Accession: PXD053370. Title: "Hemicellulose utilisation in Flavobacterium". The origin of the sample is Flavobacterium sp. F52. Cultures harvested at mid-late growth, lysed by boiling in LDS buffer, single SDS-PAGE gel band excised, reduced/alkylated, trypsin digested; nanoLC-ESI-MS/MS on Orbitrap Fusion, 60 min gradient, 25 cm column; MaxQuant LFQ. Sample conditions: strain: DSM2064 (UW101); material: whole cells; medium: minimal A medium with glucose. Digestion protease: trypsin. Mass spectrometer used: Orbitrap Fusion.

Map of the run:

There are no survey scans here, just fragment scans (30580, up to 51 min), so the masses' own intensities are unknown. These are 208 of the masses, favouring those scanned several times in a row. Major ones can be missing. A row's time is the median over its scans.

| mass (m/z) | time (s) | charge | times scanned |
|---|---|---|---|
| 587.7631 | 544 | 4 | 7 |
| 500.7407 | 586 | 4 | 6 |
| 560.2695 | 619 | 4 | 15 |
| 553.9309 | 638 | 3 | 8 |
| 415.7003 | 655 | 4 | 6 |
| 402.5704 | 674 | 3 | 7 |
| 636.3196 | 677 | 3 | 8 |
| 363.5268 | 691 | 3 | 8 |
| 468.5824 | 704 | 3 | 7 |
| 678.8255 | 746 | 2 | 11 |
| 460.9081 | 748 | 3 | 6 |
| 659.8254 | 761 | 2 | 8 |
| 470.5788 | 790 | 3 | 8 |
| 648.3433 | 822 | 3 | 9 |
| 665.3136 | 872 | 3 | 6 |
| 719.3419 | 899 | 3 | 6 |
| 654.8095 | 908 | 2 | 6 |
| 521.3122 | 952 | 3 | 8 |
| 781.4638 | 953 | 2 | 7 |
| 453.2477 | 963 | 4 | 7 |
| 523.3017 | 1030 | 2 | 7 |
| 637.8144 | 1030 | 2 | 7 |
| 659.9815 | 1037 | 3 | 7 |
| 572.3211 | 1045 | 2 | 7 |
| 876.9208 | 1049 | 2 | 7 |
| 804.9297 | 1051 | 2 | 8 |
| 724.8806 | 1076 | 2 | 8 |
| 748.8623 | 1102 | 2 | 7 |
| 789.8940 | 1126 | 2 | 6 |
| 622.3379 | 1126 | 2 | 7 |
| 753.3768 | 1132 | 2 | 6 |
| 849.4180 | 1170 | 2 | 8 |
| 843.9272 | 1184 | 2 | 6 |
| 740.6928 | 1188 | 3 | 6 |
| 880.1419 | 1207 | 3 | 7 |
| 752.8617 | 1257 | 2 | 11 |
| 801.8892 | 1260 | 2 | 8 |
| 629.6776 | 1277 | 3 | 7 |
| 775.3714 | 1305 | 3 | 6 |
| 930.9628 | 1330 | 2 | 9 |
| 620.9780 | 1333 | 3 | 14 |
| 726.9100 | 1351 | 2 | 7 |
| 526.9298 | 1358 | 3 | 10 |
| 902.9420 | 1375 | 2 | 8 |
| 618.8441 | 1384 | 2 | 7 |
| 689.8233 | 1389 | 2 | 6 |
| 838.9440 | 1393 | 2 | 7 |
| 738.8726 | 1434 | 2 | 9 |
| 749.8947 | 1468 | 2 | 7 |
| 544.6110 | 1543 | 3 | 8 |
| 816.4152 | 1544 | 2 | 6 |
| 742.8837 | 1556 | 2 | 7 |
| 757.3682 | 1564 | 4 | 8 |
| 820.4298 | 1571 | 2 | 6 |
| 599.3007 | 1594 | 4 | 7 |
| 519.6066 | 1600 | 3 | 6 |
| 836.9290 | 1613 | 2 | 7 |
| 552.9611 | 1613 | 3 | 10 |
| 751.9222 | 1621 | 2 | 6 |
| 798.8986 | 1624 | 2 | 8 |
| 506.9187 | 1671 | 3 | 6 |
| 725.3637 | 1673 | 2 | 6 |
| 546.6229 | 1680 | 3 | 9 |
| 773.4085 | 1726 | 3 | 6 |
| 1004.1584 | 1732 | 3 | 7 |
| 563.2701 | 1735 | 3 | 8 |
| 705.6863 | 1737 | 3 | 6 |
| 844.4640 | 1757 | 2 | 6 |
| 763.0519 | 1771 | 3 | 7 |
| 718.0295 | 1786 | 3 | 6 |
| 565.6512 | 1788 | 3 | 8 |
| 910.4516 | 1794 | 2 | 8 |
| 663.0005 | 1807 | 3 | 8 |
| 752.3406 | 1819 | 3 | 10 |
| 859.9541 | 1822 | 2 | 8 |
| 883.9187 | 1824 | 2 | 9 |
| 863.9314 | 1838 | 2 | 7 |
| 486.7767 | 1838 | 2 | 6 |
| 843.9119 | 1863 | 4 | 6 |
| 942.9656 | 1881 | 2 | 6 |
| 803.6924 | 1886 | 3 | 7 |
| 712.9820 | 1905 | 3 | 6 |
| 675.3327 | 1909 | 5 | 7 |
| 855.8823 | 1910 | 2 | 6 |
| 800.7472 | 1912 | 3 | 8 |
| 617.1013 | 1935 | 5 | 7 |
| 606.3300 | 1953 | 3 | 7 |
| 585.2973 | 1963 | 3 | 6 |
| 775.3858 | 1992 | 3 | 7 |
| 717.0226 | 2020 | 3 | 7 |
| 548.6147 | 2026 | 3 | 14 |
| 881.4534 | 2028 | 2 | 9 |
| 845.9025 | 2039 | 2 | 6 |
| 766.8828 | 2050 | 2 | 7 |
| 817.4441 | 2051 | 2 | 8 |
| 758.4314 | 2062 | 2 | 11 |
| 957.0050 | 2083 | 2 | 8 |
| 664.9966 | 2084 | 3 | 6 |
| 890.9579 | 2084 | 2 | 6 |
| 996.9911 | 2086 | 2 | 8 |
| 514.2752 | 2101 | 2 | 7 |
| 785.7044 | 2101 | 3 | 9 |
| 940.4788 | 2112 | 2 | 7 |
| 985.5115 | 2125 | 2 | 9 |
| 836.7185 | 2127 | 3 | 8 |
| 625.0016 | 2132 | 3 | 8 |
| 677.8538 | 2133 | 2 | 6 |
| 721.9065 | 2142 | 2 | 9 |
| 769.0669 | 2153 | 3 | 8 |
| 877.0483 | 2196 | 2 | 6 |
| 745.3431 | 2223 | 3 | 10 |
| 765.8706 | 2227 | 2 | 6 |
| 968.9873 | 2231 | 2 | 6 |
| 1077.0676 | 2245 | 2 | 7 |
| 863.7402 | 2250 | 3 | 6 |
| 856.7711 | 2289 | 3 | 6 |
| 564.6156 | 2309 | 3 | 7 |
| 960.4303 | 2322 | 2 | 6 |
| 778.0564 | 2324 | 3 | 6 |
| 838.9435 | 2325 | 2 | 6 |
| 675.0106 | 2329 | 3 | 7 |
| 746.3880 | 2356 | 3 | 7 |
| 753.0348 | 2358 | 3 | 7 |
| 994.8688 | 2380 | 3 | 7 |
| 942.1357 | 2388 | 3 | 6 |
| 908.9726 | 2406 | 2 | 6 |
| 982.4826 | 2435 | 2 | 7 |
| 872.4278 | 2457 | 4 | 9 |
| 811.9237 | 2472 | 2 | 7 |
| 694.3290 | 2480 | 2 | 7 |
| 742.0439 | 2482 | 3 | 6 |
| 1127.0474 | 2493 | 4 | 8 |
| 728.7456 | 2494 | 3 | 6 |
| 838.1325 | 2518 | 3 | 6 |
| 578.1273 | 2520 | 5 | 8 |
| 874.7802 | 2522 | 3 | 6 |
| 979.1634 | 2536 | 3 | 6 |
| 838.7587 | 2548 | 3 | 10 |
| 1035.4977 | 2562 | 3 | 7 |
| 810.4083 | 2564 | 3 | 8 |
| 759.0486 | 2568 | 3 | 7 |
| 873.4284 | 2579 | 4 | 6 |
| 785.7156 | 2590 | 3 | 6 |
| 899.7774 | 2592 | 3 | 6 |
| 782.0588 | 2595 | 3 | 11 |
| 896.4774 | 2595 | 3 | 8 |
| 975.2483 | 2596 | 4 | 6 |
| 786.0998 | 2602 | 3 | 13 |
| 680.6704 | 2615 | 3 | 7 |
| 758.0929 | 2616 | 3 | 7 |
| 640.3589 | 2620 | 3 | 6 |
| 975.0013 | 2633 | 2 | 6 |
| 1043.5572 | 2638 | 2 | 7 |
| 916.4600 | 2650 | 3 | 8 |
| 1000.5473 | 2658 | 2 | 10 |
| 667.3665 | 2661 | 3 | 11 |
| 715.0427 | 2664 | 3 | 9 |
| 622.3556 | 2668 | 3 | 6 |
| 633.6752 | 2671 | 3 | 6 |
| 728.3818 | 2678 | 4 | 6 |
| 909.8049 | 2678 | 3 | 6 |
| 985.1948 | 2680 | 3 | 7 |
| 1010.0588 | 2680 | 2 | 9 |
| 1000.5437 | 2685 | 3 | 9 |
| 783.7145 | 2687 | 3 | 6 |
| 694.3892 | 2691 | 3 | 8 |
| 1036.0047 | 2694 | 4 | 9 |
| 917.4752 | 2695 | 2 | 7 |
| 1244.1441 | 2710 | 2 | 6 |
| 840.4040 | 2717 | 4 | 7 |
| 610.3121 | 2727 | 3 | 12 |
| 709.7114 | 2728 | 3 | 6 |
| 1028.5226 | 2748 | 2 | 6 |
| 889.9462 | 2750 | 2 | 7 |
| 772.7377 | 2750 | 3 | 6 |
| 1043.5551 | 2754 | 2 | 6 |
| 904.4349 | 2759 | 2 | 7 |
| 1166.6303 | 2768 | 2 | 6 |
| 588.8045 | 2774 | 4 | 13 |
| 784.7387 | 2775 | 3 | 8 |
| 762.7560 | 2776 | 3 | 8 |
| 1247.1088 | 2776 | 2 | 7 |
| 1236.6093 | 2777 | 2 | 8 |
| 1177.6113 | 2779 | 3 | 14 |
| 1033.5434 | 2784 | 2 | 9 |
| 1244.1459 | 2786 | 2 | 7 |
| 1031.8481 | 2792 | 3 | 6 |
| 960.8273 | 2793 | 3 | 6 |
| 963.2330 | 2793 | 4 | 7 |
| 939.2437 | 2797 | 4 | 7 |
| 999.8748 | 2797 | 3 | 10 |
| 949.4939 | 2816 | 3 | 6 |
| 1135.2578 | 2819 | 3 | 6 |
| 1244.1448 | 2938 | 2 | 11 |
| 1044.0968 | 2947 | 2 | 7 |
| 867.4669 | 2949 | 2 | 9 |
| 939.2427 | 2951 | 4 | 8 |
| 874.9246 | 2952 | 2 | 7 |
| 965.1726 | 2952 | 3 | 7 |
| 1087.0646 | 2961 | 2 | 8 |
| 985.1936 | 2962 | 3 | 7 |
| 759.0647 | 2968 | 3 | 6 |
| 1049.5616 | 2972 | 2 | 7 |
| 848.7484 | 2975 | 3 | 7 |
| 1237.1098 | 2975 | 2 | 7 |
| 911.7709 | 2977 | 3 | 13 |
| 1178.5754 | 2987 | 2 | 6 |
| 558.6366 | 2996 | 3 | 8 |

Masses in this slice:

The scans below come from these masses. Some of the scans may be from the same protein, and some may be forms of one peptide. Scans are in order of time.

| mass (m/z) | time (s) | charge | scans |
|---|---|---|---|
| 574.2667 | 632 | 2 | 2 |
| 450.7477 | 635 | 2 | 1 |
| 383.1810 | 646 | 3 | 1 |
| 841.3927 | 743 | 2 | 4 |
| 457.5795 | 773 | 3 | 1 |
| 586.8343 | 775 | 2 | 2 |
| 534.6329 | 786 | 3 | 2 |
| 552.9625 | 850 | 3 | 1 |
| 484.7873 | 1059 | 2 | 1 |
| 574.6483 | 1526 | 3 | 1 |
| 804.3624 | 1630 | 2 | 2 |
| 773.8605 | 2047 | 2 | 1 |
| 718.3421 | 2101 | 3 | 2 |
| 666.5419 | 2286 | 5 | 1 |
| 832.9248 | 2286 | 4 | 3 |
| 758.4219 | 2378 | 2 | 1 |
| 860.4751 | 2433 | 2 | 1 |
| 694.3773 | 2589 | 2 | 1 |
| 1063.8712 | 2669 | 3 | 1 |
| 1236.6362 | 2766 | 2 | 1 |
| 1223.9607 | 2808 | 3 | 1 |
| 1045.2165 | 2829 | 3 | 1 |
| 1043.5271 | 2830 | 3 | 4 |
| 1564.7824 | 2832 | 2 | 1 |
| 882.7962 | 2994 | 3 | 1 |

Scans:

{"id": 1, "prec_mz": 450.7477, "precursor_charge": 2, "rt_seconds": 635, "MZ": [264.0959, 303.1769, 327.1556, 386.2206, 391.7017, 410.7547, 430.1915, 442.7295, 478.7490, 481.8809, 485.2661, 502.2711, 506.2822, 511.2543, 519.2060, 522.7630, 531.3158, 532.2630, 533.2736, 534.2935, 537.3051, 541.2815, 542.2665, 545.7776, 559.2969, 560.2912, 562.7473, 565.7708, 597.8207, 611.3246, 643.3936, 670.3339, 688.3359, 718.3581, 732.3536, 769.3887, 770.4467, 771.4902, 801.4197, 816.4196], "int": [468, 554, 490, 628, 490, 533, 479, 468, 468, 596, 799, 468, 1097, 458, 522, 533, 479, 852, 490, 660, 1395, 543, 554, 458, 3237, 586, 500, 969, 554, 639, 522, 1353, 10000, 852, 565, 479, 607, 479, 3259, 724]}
Match: VLEQQQR (98%)
Protein: Secretion protein HlyD family protein (NU08_0180, A0A444W4P5, Flavobacterium anhuiense)
Fragment annotation:
- y2, 303.1769
- y4-H2O, 541.2815
- y4-NH3, 542.2665
- y4, 559.2969
- y5-H2O, 670.3339
- y5, 688.3359
- y6, 801.4197

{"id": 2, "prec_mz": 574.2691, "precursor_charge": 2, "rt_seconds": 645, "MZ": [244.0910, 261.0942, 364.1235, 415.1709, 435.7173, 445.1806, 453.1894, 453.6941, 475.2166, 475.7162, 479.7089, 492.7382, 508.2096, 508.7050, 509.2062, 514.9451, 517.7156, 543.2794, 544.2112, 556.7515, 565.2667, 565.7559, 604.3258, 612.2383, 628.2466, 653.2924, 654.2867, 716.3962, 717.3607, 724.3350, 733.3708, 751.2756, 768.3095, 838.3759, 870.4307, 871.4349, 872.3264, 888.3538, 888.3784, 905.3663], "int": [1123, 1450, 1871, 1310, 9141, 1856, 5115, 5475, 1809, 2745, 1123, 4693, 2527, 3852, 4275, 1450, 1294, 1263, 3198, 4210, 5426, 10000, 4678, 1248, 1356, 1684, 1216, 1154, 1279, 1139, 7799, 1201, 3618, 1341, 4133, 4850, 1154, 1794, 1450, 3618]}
Match: YNHETENLK (99%)
Fragment annotation:
- internal-EN, 244.0910
- b3, 415.1709
- y7++, 435.7173
- y8++, 492.7382
- b4, 544.2112
- precursor-H2O++, 565.2667
- precursor-NH3++, 565.7559
- y5, 604.3258
- y6, 733.3708
- y7, 870.4307
- b7, 888.3538

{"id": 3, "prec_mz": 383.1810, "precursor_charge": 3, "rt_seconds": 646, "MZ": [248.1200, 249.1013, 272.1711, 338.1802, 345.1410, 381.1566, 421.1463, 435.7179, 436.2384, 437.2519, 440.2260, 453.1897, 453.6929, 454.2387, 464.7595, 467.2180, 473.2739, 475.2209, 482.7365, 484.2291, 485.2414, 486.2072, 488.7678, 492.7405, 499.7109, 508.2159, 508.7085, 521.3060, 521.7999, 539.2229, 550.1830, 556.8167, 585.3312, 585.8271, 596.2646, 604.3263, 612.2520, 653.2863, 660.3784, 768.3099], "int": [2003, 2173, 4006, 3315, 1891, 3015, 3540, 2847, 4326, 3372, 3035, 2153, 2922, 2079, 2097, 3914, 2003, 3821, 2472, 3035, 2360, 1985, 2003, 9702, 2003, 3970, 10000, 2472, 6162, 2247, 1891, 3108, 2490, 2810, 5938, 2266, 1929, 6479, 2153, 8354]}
Same neutral mass as scan 2, at another charge and at about the same time. Shared peaks include that scan's y5, y7++ and y8++.
Match: YNHETENLK (90%)
Fragment annotation:
- y7++, 435.7179
- y8-NH3++, 484.2291
- y8++, 492.7405
- y5, 604.3263

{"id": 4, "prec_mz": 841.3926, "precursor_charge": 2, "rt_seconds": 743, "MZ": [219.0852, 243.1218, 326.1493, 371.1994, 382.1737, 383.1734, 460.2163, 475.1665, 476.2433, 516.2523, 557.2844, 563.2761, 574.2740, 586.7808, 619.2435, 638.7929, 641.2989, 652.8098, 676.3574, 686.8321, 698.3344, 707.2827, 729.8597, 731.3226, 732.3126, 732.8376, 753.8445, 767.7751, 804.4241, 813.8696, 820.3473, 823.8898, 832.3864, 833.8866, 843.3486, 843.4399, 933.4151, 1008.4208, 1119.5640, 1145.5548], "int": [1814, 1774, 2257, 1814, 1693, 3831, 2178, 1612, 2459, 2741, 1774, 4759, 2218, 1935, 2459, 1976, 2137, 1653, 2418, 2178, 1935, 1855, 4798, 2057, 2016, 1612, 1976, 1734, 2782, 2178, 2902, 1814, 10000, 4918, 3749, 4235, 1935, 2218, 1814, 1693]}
Match: ASGAGGTGM[Oxidation]ATQISSQNK (90%)
Fragment annotation:
- b5-H2O, 326.1493
- y3-H2O, 371.1994
- b6-H2O, 383.1734
- y4, 476.2433
- y5, 563.2761
- y12++, 641.2989
- y6, 676.3574
- y14++, 698.3344
- y16-NH3++, 753.8445
- y7, 804.4241
- precursor-H2O++, 832.3864

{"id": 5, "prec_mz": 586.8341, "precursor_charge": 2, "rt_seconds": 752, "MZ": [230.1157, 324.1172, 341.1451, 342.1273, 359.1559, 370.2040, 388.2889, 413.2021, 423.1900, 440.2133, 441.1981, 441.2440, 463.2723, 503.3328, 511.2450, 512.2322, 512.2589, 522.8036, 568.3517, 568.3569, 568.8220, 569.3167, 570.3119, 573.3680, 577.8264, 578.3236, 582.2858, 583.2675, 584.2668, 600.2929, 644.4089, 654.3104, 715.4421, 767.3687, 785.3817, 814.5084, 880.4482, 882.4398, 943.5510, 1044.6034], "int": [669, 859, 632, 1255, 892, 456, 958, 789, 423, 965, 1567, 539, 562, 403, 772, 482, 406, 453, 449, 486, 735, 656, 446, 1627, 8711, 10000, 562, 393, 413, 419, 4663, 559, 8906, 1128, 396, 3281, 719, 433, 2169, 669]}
Match: QTEVAAANIKK (99%)
Protein: Secretion protein HlyD family protein (NU08_0180, A0A444W4P5, Flavobacterium anhuiense)
Fragment annotation:
- b2, 230.1157
- b3-H2O, 341.1451
- b3-NH3, 342.1273
- b3, 359.1559
- internal-AANI, 370.2040
- y3, 388.2889
- b4-H2O, 440.2133
- b4-NH3, 441.1981
- y9-H2O++, 463.2723
- b5-H2O, 511.2450
- b5-NH3, 512.2322
- y10++, 522.8036
- y5, 573.3680
- precursor-H2O++, 577.8264
- precursor-NH3++, 578.3236
- b6-H2O, 582.2858
- b6-NH3, 583.2675
- b6, 600.2929
- y6, 644.4089
- b7-NH3, 654.3104
- y7, 715.4421
- b8-H2O, 767.3687
- b8, 785.3817
- y8, 814.5084
- b9-H2O, 880.4482
- y9, 943.5510
- y10, 1044.6034

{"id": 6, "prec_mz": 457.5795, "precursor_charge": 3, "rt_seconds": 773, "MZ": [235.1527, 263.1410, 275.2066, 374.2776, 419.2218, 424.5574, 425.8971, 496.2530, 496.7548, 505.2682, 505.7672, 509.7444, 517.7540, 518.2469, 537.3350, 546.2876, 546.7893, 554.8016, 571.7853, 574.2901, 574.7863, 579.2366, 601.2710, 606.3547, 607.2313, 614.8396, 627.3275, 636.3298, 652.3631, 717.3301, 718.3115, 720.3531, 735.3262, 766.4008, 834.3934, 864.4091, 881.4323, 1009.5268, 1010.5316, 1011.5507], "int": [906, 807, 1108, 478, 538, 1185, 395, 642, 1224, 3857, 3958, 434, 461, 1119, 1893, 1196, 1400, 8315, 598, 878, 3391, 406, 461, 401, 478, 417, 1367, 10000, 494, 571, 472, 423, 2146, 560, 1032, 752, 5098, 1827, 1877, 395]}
Match: VYVKDNDYVKK (99%)
Protein: Secretion protein HlyD family protein (NU08_0180, A0A444W4P5, Flavobacterium anhuiense)
Fragment annotation:
- b2, 263.1410
- y2, 275.2066
- y3, 374.2776
- y10+++, 424.5574
- y8-NH3++, 496.7548
- y8++, 505.2682
- y8++ isotope, 505.7672
- y4, 537.3350
- y9-NH3++, 546.2876
- y9-NH3++ isotope, 546.7893
- y9++, 554.8016
- y10-H2O++, 627.3275
- y10++, 636.3298
- y5, 652.3631
- y6, 766.4008
- b7, 834.3934
- y7-NH3, 864.4091
- y7, 881.4323
- y8, 1009.5268
- y8 isotope, 1010.5316

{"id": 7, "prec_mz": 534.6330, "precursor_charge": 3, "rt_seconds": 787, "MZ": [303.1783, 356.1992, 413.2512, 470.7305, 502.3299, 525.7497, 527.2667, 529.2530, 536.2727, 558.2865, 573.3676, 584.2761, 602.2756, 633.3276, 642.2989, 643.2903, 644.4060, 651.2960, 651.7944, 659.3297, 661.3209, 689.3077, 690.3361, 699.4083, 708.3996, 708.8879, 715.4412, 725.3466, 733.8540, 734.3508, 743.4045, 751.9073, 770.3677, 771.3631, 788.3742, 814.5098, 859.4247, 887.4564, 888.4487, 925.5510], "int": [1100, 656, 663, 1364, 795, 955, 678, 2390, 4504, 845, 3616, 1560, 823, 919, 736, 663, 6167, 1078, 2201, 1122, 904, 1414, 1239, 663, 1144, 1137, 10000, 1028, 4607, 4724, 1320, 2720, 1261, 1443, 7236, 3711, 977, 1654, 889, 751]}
Against scan 5, the neutral mass is about 429.22 Da heavier. Recurring here: that scan's y5, y6, y7 and y8. Moved by the same mass: scan 5's b2 to 659.3297 (b6 here), b3 to 788.3742 (b7 here).
Match: VSDKQTEVAAANIKK (99%)
Protein: Secretion protein HlyD family protein (NU08_0180, A0A444W4P5, Flavobacterium anhuiense)
Fragment annotation:
- y4, 502.3299
- b5, 558.2865
- y5, 573.3676
- b6-NH3, 642.2989
- y6, 644.4060
- b6, 659.3297
- y13++, 708.3996
- y7, 715.4412
- y14++, 751.9073
- b7-H2O, 770.3677
- b7, 788.3742
- y8, 814.5098
- y9-H2O, 925.5510

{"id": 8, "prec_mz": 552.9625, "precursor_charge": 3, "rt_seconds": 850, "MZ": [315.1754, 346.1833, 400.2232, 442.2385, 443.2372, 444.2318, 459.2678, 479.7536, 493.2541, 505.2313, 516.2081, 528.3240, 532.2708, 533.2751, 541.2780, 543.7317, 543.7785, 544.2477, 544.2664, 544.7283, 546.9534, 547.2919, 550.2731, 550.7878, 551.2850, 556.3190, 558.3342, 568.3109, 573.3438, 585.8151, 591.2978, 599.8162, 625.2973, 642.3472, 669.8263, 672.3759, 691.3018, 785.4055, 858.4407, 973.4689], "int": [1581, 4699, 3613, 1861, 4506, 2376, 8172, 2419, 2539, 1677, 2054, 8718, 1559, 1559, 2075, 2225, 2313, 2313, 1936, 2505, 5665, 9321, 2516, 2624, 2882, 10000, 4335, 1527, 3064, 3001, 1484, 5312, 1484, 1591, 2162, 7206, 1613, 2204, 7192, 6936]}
Match: RSAQIKDGENVIGNR (99%)
Protein: Protein RecA (recA, A0A444W2D8, Flavobacterium anhuiense)
Fragment annotation:
- b3, 315.1754
- y3, 346.1833
- b7++, 400.2232
- y4-NH3, 442.2385
- b4, 443.2372
- y4, 459.2678
- b9++, 493.2541
- a5, 528.3240
- b10-H2O++, 541.2780
- precursor-H2O+++, 546.9534
- precursor-NH3+++, 547.2919
- b10++, 550.2731
- y10++, 551.2850
- b5, 556.3190
- y5, 558.3342
- b11-NH3++, 591.2978
- b11++, 599.8162
- y6, 672.3759
- y8, 858.4407
- y9, 973.4689

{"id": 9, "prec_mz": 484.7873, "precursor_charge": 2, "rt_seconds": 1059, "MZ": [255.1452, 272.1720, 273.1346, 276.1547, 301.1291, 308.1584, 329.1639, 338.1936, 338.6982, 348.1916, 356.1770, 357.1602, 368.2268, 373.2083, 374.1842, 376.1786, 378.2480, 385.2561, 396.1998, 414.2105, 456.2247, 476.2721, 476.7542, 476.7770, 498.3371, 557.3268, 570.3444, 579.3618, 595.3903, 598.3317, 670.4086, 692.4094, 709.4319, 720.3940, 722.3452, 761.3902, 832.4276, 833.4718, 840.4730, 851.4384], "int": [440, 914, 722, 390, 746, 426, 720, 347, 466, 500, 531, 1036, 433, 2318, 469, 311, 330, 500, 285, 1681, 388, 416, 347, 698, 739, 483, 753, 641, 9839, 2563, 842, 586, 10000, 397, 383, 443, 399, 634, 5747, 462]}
Match: KMNPIIPR (99%)
Protein: Secretion protein HlyD family protein (NU08_0180, A0A444W4P5, Flavobacterium anhuiense)
Fragment annotation:
- y2-NH3, 255.1452
- y2, 272.1720
- b3-H2O, 356.1770
- b3-NH3, 357.1602
- y3-NH3, 368.2268
- b3, 374.1842
- y3, 385.2561
- internal-MNPI, 456.2247
- precursor-NH3++, 476.2721
- y4, 498.3371
- y5, 595.3903
- y6-NH3, 692.4094
- y6, 709.4319
- y7, 840.4730

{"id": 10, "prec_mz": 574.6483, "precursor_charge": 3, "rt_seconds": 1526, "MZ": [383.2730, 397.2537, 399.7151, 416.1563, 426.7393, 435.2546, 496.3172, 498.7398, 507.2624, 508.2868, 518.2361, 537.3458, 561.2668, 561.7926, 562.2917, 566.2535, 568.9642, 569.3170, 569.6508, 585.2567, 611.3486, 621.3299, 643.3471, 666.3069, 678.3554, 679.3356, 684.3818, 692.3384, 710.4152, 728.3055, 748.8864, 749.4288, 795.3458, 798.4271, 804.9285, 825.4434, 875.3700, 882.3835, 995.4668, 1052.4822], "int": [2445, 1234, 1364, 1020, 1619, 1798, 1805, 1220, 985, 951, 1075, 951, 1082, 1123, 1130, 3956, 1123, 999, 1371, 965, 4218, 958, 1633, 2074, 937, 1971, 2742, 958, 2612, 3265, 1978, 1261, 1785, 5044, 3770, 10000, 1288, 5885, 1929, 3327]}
Match: LLRPGM[Oxidation]NVDVDVHLK (99%)
Protein: Secretion protein HlyD family protein (NU08_0180, A0A444W4P5, Flavobacterium anhuiense)
Fragment annotation:
- b3, 383.2730
- y3, 397.2537
- b7++, 399.7151
- internal-PGM[Oxidation]N, 416.1563
- y4, 496.3172
- b5, 537.3458
- precursor-NH3+++, 568.9642
- y5, 611.3486
- b6, 684.3818
- y6, 710.4152
- b7, 798.4271
- y14++, 804.9285
- y7, 825.4434

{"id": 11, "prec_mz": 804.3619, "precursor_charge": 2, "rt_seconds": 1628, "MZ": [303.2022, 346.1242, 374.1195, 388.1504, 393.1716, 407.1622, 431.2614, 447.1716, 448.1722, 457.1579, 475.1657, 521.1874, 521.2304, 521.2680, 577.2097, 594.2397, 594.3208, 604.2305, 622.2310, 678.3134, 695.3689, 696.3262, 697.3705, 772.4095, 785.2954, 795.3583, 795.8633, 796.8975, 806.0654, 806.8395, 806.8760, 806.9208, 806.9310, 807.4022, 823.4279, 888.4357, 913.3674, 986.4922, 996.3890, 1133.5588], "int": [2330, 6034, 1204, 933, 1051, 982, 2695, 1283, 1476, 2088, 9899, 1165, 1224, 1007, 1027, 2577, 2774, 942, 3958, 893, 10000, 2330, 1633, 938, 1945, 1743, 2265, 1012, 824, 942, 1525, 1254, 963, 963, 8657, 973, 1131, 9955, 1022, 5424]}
Match: TDEEFYQTYQVGK (99%)
Fragment annotation:
- y3, 303.2022
- b3, 346.1242
- internal-DEE, 374.1195
- y4, 431.2614
- a4, 447.1716
- b4-H2O, 457.1579
- b4, 475.1657
- internal-DEEF, 521.1874
- internal-QTYQ, 521.2304
- a5, 594.2397
- y5, 594.3208
- b5, 622.2310
- y6, 695.3689
- y11++, 696.3262
- b6, 785.2954
- precursor-H2O++, 795.3583
- precursor-H2O++ isotope, 795.8633
- y7, 823.4279
- y8, 986.4922
- b8-H2O, 996.3890
- y9, 1133.5588

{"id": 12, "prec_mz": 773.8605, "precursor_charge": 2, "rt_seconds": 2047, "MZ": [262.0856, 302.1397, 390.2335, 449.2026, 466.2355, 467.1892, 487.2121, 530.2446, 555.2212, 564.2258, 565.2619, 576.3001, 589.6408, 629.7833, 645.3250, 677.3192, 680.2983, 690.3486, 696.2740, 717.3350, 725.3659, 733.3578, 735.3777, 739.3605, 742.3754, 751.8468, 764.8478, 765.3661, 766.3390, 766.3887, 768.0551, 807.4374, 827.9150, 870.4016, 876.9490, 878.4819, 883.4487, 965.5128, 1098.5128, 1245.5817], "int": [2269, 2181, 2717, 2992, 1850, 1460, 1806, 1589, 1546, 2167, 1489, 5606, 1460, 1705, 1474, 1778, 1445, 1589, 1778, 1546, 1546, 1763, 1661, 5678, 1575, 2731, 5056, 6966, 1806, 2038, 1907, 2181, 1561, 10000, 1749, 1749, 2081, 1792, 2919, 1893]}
Match: TAEFDIMYGEGVSK (90%)
Protein: Protein RecA (recA, A0A444W2D8, Flavobacterium anhuiense)
Fragment annotation:
- y4, 390.2335
- b4, 449.2026
- b5, 564.2258
- y6, 576.3001
- b6, 677.3192
- y7, 739.3605
- precursor-H2O++, 764.8478
- y8, 870.4016
- y10, 1098.5128
- y11, 1245.5817

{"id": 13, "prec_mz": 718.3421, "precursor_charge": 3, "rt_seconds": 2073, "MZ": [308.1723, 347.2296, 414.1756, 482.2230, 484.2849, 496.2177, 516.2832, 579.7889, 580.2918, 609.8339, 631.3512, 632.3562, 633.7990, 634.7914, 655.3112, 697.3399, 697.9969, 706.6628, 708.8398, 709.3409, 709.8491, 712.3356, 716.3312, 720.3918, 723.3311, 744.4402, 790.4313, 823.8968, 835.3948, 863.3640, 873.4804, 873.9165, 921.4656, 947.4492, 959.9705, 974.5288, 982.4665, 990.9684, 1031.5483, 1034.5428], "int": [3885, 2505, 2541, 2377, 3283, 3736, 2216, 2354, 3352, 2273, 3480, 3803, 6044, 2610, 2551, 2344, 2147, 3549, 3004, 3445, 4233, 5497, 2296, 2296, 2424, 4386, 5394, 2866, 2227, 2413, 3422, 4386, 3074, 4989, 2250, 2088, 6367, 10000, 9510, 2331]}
Match: ATSFTHAM[Oxidation]QMGTEIFHSLK (98%)
Fragment annotation:
- y3, 347.2296
- y4, 484.2849
- b9++, 496.2177
- y9++, 516.2832
- y5, 631.3512
- precursor-H2O+++, 712.3356
- b7, 716.3312
- y6, 744.4402
- b8, 863.3640
- y7, 873.4804
- y15++, 873.9165
- y16++, 947.4492
- y8, 974.5288
- y17-NH3++, 982.4665
- y17++, 990.9684
- y9, 1031.5483

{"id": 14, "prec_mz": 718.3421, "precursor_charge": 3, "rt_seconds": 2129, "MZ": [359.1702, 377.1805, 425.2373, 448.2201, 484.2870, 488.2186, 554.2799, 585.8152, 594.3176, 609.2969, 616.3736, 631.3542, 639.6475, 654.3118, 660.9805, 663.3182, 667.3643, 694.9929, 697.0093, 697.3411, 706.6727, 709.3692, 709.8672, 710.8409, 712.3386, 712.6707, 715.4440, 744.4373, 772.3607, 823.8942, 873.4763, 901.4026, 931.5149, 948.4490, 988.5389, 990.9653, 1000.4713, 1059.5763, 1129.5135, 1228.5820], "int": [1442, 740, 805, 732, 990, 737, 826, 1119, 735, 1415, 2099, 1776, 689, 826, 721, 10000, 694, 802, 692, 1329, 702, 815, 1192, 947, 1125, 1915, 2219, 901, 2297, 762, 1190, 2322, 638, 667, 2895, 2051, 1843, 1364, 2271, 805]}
The same precursor as scan 13. A modification may sit on another residue here, which would move the fragments between the two sites. Shared peaks include scan 13's y4, y5, y6, y7 and y17++.
Match: ATSFTHAMQM[Oxidation]GTEIFHSLK (75%); or ATSFTHAM[Oxidation]QMGTEIFHSLK (10%)
Too few site-determining ions to place the modification firmly.
Fragment annotation, taking the likeliest candidate:
- y4, 484.2870
- b9++, 488.2186
- y5, 631.3542
- y17+++, 660.9805
- precursor-CH4SO+++, 697.0093
- precursor-CH4SO+++ isotope, 697.3411
- precursor-H2O+++, 712.3386
- precursor-NH3+++, 712.6707
- y6, 744.4373
- y7, 873.4763
- y17++, 990.9653

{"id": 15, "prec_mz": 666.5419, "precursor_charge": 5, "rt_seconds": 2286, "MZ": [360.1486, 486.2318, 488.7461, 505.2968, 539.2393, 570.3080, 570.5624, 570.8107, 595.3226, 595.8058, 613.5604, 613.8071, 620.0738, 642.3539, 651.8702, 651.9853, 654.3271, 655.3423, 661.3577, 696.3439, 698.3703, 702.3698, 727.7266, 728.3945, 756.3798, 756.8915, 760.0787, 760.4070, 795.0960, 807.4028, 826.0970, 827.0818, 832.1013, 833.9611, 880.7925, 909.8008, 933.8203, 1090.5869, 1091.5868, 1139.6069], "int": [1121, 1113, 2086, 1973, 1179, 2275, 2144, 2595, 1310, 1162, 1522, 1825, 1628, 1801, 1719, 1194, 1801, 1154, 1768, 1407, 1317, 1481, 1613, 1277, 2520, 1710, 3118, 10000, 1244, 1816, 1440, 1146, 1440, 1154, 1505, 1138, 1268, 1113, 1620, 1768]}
Match: SSIENASFNTPAEAKDNLHIVFTSLHGTSIK (90%)
Protein: Phosphoglucomutase (NU08_3235, A0A444VW78, Flavobacterium anhuiense)
Fragment annotation:
- y5, 505.2968
- y11++, 595.3226
- y6, 642.3539
- y12++, 651.8702
- y20+++, 727.7266
- y21+++, 760.0787
- y15++, 833.9611
- y24+++, 880.7925
- y25+++, 909.8008
- y10, 1090.5869
- y21++, 1139.6069

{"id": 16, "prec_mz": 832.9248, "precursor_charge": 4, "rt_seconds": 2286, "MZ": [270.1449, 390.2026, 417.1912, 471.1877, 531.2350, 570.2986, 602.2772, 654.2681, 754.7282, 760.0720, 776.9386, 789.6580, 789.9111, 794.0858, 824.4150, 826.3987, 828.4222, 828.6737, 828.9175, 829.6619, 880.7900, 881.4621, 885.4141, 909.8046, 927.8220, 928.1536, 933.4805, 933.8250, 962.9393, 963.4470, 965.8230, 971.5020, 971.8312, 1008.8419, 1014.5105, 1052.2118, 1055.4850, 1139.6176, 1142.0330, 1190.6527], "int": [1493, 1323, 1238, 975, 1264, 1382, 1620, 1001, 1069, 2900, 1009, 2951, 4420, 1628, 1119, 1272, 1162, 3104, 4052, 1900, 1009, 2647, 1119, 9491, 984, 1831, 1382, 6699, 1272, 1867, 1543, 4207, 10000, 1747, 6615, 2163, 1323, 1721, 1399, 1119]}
The same neutral mass as scan 15, in a different charge state and at about the same time. The peaks in common include scan 15's y21++, y21+++, y24+++ and y25+++.
Match: SSIENASFNTPAEAKDNLHIVFTSLHGTSIK (90%)
Protein: Phosphoglucomutase (NU08_3235, A0A444VW78, Flavobacterium anhuiense)
Fragment annotation:
- b3-H2O, 270.1449
- b4, 417.1912
- b5, 531.2350
- b6, 602.2772
- y21+++, 760.0720
- y14++, 776.9386
- precursor-H2O++++, 828.4222
- precursor-NH3++++, 828.6737
- precursor-NH3++++ isotope, 828.9175
- y24+++, 880.7900
- y25+++, 909.8046
- y26+++, 933.4805
- y27+++, 971.5020
- y27+++ isotope, 971.8312
- y28+++, 1014.5105
- y29+++, 1052.2118
- y21++, 1139.6176

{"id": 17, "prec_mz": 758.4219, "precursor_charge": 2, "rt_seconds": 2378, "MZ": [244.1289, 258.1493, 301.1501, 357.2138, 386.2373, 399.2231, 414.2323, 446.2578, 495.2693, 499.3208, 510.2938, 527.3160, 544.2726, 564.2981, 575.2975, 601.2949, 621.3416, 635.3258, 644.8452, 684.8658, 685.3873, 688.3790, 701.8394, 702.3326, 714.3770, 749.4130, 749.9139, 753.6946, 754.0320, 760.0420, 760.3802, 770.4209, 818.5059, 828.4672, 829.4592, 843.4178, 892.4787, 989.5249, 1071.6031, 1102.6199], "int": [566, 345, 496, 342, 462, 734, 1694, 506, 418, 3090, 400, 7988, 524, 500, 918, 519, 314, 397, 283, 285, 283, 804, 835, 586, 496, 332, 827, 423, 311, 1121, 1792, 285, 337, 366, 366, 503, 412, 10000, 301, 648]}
Match: KDGLIPGFIEGIEK (90%); or KDGLIPGFLEGLEK (5%)
I/L variants: identical fragment masses.
Protein: peptidylprolyl isomerase (EH230_02830, A0A437U8G8, Flavobacterium columnare)
Fragment annotation, taking the likeliest candidate:
- b2, 244.1289
- y2-H2O, 258.1493
- b3, 301.1501
- a4, 386.2373
- internal-DGLI, 399.2231
- b4, 414.2323
- y4, 446.2578
- y9++, 495.2693
- a5, 499.3208
- b5-NH3, 510.2938
- b5, 527.3160
- internal-PGFIE, 544.2726
- b11++, 564.2981
- y5, 575.2975
- internal-PGFIEG, 601.2949
- y6, 688.3790
- precursor-H2O++, 749.4130
- precursor-NH3++, 749.9139
- b8, 828.4672
- y8, 892.4787
- y9, 989.5249
- y10, 1102.6199

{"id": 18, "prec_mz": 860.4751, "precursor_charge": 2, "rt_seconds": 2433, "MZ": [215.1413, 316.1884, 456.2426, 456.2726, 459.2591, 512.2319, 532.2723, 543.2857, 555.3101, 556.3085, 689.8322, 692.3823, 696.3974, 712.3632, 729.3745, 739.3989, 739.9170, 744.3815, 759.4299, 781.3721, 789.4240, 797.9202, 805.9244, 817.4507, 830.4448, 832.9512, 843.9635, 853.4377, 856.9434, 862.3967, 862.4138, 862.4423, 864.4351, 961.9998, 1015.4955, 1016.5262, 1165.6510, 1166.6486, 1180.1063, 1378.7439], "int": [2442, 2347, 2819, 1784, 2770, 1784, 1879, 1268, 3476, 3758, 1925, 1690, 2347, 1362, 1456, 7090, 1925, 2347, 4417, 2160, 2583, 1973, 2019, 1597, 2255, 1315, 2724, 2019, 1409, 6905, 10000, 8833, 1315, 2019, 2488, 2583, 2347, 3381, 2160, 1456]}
Match: EIVNVIESLGYDKIK (60%); or anything else (40%)
Protein: Phosphoglucomutase (NU08_3235, A0A444VW78, Flavobacterium anhuiense), if the peptide is right
Fragment annotation:
- a2, 215.1413
- b4, 456.2426
- b5, 555.3101
- y10, 1165.6510
- y10 isotope, 1166.6486
- y12, 1378.7439

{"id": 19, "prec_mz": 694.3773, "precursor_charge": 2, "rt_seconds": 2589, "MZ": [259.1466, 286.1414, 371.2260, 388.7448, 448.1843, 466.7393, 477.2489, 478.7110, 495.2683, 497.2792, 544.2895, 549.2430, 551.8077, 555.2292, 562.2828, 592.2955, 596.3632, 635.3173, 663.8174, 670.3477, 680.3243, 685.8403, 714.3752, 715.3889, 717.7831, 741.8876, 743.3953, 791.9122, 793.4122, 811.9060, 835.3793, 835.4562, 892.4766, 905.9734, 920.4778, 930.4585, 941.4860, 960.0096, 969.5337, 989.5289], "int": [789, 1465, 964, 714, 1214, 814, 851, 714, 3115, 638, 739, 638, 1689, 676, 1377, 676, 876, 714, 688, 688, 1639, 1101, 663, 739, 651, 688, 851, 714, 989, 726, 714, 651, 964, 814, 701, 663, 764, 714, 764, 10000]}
Against scan 17, this peptide measures about 128.09 Da lighter. The peaks in common include scan 17's y8, y9 and y9++. Moved by the same mass: scan 17's b4 to 286.1414 (b3 here).
Match: DGLIPGFIEGIEK (85%); or DGLIPGFLEGLEK (5%)
I/L variants: identical fragment masses.
Protein: peptidylprolyl isomerase (EH230_02830, A0A437U8G8, Flavobacterium columnare)
Fragment annotation, taking the likeliest candidate:
- b3, 286.1414
- y3-H2O, 371.2260
- y9++, 495.2683
- y10++, 551.8077
- y7, 835.4562
- y8, 892.4766
- y9, 989.5289

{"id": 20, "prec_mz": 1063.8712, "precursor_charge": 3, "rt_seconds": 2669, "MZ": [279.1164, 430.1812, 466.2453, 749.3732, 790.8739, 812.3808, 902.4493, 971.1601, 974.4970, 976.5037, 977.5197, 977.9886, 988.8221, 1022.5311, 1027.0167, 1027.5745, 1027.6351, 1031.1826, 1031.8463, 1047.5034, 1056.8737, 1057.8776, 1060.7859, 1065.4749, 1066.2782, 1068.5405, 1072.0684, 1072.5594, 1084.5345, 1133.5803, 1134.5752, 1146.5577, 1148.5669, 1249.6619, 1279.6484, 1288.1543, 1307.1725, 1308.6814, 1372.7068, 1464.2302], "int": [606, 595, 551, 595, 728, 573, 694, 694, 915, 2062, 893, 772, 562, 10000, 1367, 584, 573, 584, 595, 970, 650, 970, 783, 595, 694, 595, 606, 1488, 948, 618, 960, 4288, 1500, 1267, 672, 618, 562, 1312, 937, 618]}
Match: VYWQDGGQIVPPQDKEIVNVIESLGYDK (90%)
Protein: Phosphoglucomutase (NU08_3235, A0A444VW78, Flavobacterium anhuiense)
Fragment annotation:
- y26+++, 976.5037
- y18++, 1022.5311
- b18++, 1027.0167
- precursor-H2O+++, 1057.8776
- y19++, 1072.0684
- b20++, 1133.5803
- b10, 1146.5577
- y23++, 1249.6619
- y24++, 1307.1725
- y26++, 1464.2302

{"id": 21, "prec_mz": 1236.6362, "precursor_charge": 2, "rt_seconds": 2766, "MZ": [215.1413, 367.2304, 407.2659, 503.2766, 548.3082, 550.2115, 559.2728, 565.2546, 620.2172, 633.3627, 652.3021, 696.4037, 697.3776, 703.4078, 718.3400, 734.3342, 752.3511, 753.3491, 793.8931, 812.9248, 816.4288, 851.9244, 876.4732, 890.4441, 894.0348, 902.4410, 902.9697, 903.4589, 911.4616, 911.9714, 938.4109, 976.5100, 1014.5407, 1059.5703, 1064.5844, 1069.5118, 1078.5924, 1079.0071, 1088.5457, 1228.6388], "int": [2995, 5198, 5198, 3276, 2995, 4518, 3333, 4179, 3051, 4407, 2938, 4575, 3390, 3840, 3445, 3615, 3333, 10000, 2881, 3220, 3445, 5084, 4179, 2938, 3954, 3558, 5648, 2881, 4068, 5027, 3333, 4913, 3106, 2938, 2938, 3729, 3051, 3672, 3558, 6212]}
Match: FNANESLIQYIDTEIDKAFIK (30%); or FNANESLIQYIDTELDKAFIK (30%); or anything else (40%)
I/L variants: identical fragment masses.
Protein: Phosphoglucomutase (NU08_3235, A0A444VW78, Flavobacterium anhuiense), if the peptide is right
Fragment annotation, taking the likeliest candidate:
- y3, 407.2659
- y6-H2O, 703.4078
- y9, 1064.5844

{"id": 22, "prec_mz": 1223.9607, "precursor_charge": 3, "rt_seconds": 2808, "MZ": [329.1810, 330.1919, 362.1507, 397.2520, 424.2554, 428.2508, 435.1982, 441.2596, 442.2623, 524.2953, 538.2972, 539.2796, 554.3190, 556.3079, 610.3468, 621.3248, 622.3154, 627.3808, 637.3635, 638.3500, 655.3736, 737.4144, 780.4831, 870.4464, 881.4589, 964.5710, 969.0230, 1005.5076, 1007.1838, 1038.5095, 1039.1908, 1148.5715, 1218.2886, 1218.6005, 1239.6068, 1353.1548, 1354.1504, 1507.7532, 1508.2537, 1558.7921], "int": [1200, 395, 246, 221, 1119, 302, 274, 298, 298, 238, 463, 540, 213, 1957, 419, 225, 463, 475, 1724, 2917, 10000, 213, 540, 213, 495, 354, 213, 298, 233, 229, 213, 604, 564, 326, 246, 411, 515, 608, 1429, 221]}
Match: no confident match

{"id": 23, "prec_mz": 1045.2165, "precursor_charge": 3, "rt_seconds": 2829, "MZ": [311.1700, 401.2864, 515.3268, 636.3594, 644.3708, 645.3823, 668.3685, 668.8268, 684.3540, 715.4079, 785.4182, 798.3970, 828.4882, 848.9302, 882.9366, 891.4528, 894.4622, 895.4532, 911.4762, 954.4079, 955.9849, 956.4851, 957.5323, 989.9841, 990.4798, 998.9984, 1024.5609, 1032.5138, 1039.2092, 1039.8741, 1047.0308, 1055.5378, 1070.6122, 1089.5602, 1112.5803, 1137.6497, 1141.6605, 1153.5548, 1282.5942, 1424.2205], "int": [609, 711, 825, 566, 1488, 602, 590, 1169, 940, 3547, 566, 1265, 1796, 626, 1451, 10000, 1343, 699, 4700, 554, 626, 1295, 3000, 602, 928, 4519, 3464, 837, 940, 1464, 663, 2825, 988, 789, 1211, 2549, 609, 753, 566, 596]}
Match: LNVDIENLIISQPDNGEQALEIAENLIR (99%)
Protein: Protein RecA (recA, A0A444W2D8, Flavobacterium anhuiense)
Fragment annotation:
- y3, 401.2864
- y4, 515.3268
- y5, 644.3708
- b6, 684.3540
- y6, 715.4079
- y14++, 785.4182
- b7, 798.3970
- y7, 828.4882
- y16-NH3++, 882.9366
- y16++, 891.4528
- b8-NH3, 894.4622
- b8, 911.4762
- y8, 957.5323
- y18-H2O++, 989.9841
- y18-NH3++, 990.4798
- y18++, 998.9984
- b9, 1024.5609
- precursor-H2O+++, 1039.2092
- y19-NH3++, 1047.0308
- y19++, 1055.5378
- y9, 1070.6122
- b10, 1137.6497
- y10, 1141.6605

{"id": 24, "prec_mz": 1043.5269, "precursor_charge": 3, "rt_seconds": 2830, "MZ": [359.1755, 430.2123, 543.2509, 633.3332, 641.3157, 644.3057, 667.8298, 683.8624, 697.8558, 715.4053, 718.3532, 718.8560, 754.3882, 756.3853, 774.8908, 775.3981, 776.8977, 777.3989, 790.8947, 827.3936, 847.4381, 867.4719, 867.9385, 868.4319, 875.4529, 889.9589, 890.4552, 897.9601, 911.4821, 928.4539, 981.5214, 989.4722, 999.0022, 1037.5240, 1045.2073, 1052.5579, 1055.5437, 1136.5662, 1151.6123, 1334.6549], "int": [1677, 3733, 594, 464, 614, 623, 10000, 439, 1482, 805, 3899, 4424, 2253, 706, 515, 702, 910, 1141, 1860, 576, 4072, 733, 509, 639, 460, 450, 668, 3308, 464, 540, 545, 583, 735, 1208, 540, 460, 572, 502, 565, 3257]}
Match: MNIAPNILNAVNEWLTPTFDQETQAAVK (99%)
Protein: Phosphoglucomutase (NU08_3235, A0A444VW78, Flavobacterium anhuiense)
Fragment annotation:
- b3, 359.1755
- b4, 430.2123
- internal-NEWL, 543.2509
- b6, 641.3157
- y12++, 667.8298
- y13++, 718.3532
- y13++ isotope, 718.8560
- b7, 754.3882
- y14++, 774.8908
- y14++ isotope, 775.3981
- b8, 867.4719
- y15++, 867.9385
- b9, 981.5214
- y9, 989.4722
- precursor-H2O+++, 1037.5240
- b10, 1052.5579
- y10, 1136.5662
- b11, 1151.6123
- y12, 1334.6549

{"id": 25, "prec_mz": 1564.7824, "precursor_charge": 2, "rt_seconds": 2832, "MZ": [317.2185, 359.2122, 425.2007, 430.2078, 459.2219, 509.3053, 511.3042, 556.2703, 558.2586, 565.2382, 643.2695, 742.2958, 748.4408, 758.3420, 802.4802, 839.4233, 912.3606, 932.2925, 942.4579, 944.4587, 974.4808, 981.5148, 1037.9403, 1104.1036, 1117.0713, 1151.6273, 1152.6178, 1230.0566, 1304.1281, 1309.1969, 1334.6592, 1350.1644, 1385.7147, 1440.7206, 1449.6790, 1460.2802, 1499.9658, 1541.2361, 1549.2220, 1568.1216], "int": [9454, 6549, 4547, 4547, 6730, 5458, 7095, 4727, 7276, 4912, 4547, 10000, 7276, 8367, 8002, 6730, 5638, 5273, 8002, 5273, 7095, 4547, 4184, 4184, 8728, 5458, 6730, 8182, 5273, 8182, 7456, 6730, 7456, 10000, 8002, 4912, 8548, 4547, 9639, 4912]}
The same neutral mass as scan 24, in a different charge state and at about the same time. Shared peaks include scan 24's b4, b9, b11 and y12.
Match: MNIAPNILNAVNEWLTPTFDQETQAAVK (60%); or anything else (40%)
Protein: Phosphoglucomutase (NU08_3235, A0A444VW78, Flavobacterium anhuiense), if the peptide is right
Fragment annotation:
- y3, 317.2185
- b4, 430.2078
- b9, 981.5148
- b11, 1151.6273
- y12, 1334.6592
- y24++, 1350.1644
- y25++, 1385.7147

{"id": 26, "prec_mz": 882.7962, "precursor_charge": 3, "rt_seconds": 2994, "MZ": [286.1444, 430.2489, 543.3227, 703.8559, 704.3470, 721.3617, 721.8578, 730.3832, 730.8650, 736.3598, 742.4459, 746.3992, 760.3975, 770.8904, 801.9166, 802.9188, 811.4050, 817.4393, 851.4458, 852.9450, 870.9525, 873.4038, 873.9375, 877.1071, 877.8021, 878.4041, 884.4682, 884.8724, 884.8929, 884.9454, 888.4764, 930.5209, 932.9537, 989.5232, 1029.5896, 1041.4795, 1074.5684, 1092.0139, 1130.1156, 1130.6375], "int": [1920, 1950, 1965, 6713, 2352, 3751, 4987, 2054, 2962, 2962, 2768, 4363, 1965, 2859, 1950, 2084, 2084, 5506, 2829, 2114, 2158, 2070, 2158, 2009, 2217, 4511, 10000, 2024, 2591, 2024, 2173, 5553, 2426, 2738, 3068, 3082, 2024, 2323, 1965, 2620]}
Match: TMLDVAHLNLSYTVVTAAIDGQVSK (60%); or anything else (40%)
Protein: Secretion protein HlyD family protein (NU08_0180, A0A444W4P5, Flavobacterium anhuiense), if the peptide is right
Fragment annotation:
- b13-H2O++, 721.3617
- b13-NH3++, 721.8578
- y7, 746.3992
- b14-H2O++, 770.8904
- y8, 817.4393
- b16-H2O++, 870.9525
- precursor-NH3+++, 877.1071
- y9, 888.4764
- y10, 989.5232

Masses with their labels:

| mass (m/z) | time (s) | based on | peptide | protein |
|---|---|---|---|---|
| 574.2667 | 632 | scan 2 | YNHETENLK | - |
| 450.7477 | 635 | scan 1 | VLEQQQR | Secretion protein HlyD family protein (A0A444W4P5) |
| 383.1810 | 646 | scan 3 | YNHETENLK | - |
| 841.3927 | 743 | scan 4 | ASGAGGTGM[Oxidation]ATQISSQNK | - |
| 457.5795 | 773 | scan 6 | VYVKDNDYVKK | Secretion protein HlyD family protein (A0A444W4P5) |
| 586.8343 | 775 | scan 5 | QTEVAAANIKK | Secretion protein HlyD family protein (A0A444W4P5) |
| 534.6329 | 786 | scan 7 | VSDKQTEVAAANIKK | Secretion protein HlyD family protein (A0A444W4P5) |
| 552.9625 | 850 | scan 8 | RSAQIKDGENVIGNR | recA |
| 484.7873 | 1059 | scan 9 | KMNPIIPR | Secretion protein HlyD family protein (A0A444W4P5) |
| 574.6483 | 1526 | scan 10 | LLRPGM[Oxidation]NVDVDVHLK | Secretion protein HlyD family protein (A0A444W4P5) |
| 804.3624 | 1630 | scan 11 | TDEEFYQTYQVGK | - |
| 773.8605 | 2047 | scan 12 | TAEFDIMYGEGVSK | recA |
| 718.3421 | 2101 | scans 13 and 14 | ATSFTHAM[Oxidation]QMGTEIFHSLK | - |
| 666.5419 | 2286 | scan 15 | SSIENASFNTPAEAKDNLHIVFTSLHGTSIK | Phosphoglucomutase (A0A444VW78) |
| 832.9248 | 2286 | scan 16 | SSIENASFNTPAEAKDNLHIVFTSLHGTSIK | Phosphoglucomutase (A0A444VW78) |
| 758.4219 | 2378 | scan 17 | KDGLIPGFIEGIEK | peptidylprolyl isomerase (A0A437U8G8) |
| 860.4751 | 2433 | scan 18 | EIVNVIESLGYDKIK (uncertain) | Phosphoglucomutase (A0A444VW78), if the peptide is right |
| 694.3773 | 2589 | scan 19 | DGLIPGFIEGIEK | peptidylprolyl isomerase (A0A437U8G8) |
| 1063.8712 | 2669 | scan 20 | VYWQDGGQIVPPQDKEIVNVIESLGYDK | Phosphoglucomutase (A0A444VW78) |
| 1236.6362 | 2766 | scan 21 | FNANESLIQYIDTEIDKAFIK (only a guess) | Phosphoglucomutase (A0A444VW78), if the peptide is right |
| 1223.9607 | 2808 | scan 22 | unknown | - |
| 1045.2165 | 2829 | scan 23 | LNVDIENLIISQPDNGEQALEIAENLIR | recA |
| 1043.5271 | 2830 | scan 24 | MNIAPNILNAVNEWLTPTFDQETQAAVK | Phosphoglucomutase (A0A444VW78) |
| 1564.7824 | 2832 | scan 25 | MNIAPNILNAVNEWLTPTFDQETQAAVK (uncertain) | Phosphoglucomutase (A0A444VW78), if the peptide is right |
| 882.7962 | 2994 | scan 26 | TMLDVAHLNLSYTVVTAAIDGQVSK (uncertain) | Secretion protein HlyD family protein (A0A444W4P5), if the peptide is right |

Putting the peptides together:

- Scans 1, 5, 6, 7, 9 and 10: 6 peptides of Secretion protein HlyD family protein (NU08_0180, A0A444W4P5, Flavobacterium anhuiense). These scans cover residues 46-53, 61-71, 176-182, 197-211 and 345-359 of its 359 residues. Scan 26 may belong here too.
- Scans 8, 12 and 23: 3 peptides of Protein RecA (recA, A0A444W2D8, Flavobacterium anhuiense). These scans cover residues 109-136, 229-243 and 259-272 of its 335 residues.
- Scans 15, 16, 20 and 24: 3 peptides of Phosphoglucomutase (NU08_3235, A0A444VW78, Flavobacterium anhuiense). These scans cover residues 1-28, 160-187 and 211-241 of its 575 residues. Scans 18, 21 and 25 may belong here too.
- Scans 17 and 19: 2 peptides of peptidylprolyl isomerase (EH230_02830, A0A437U8G8, Flavobacterium columnare). These scans cover residues 309-322 of its 372 residues.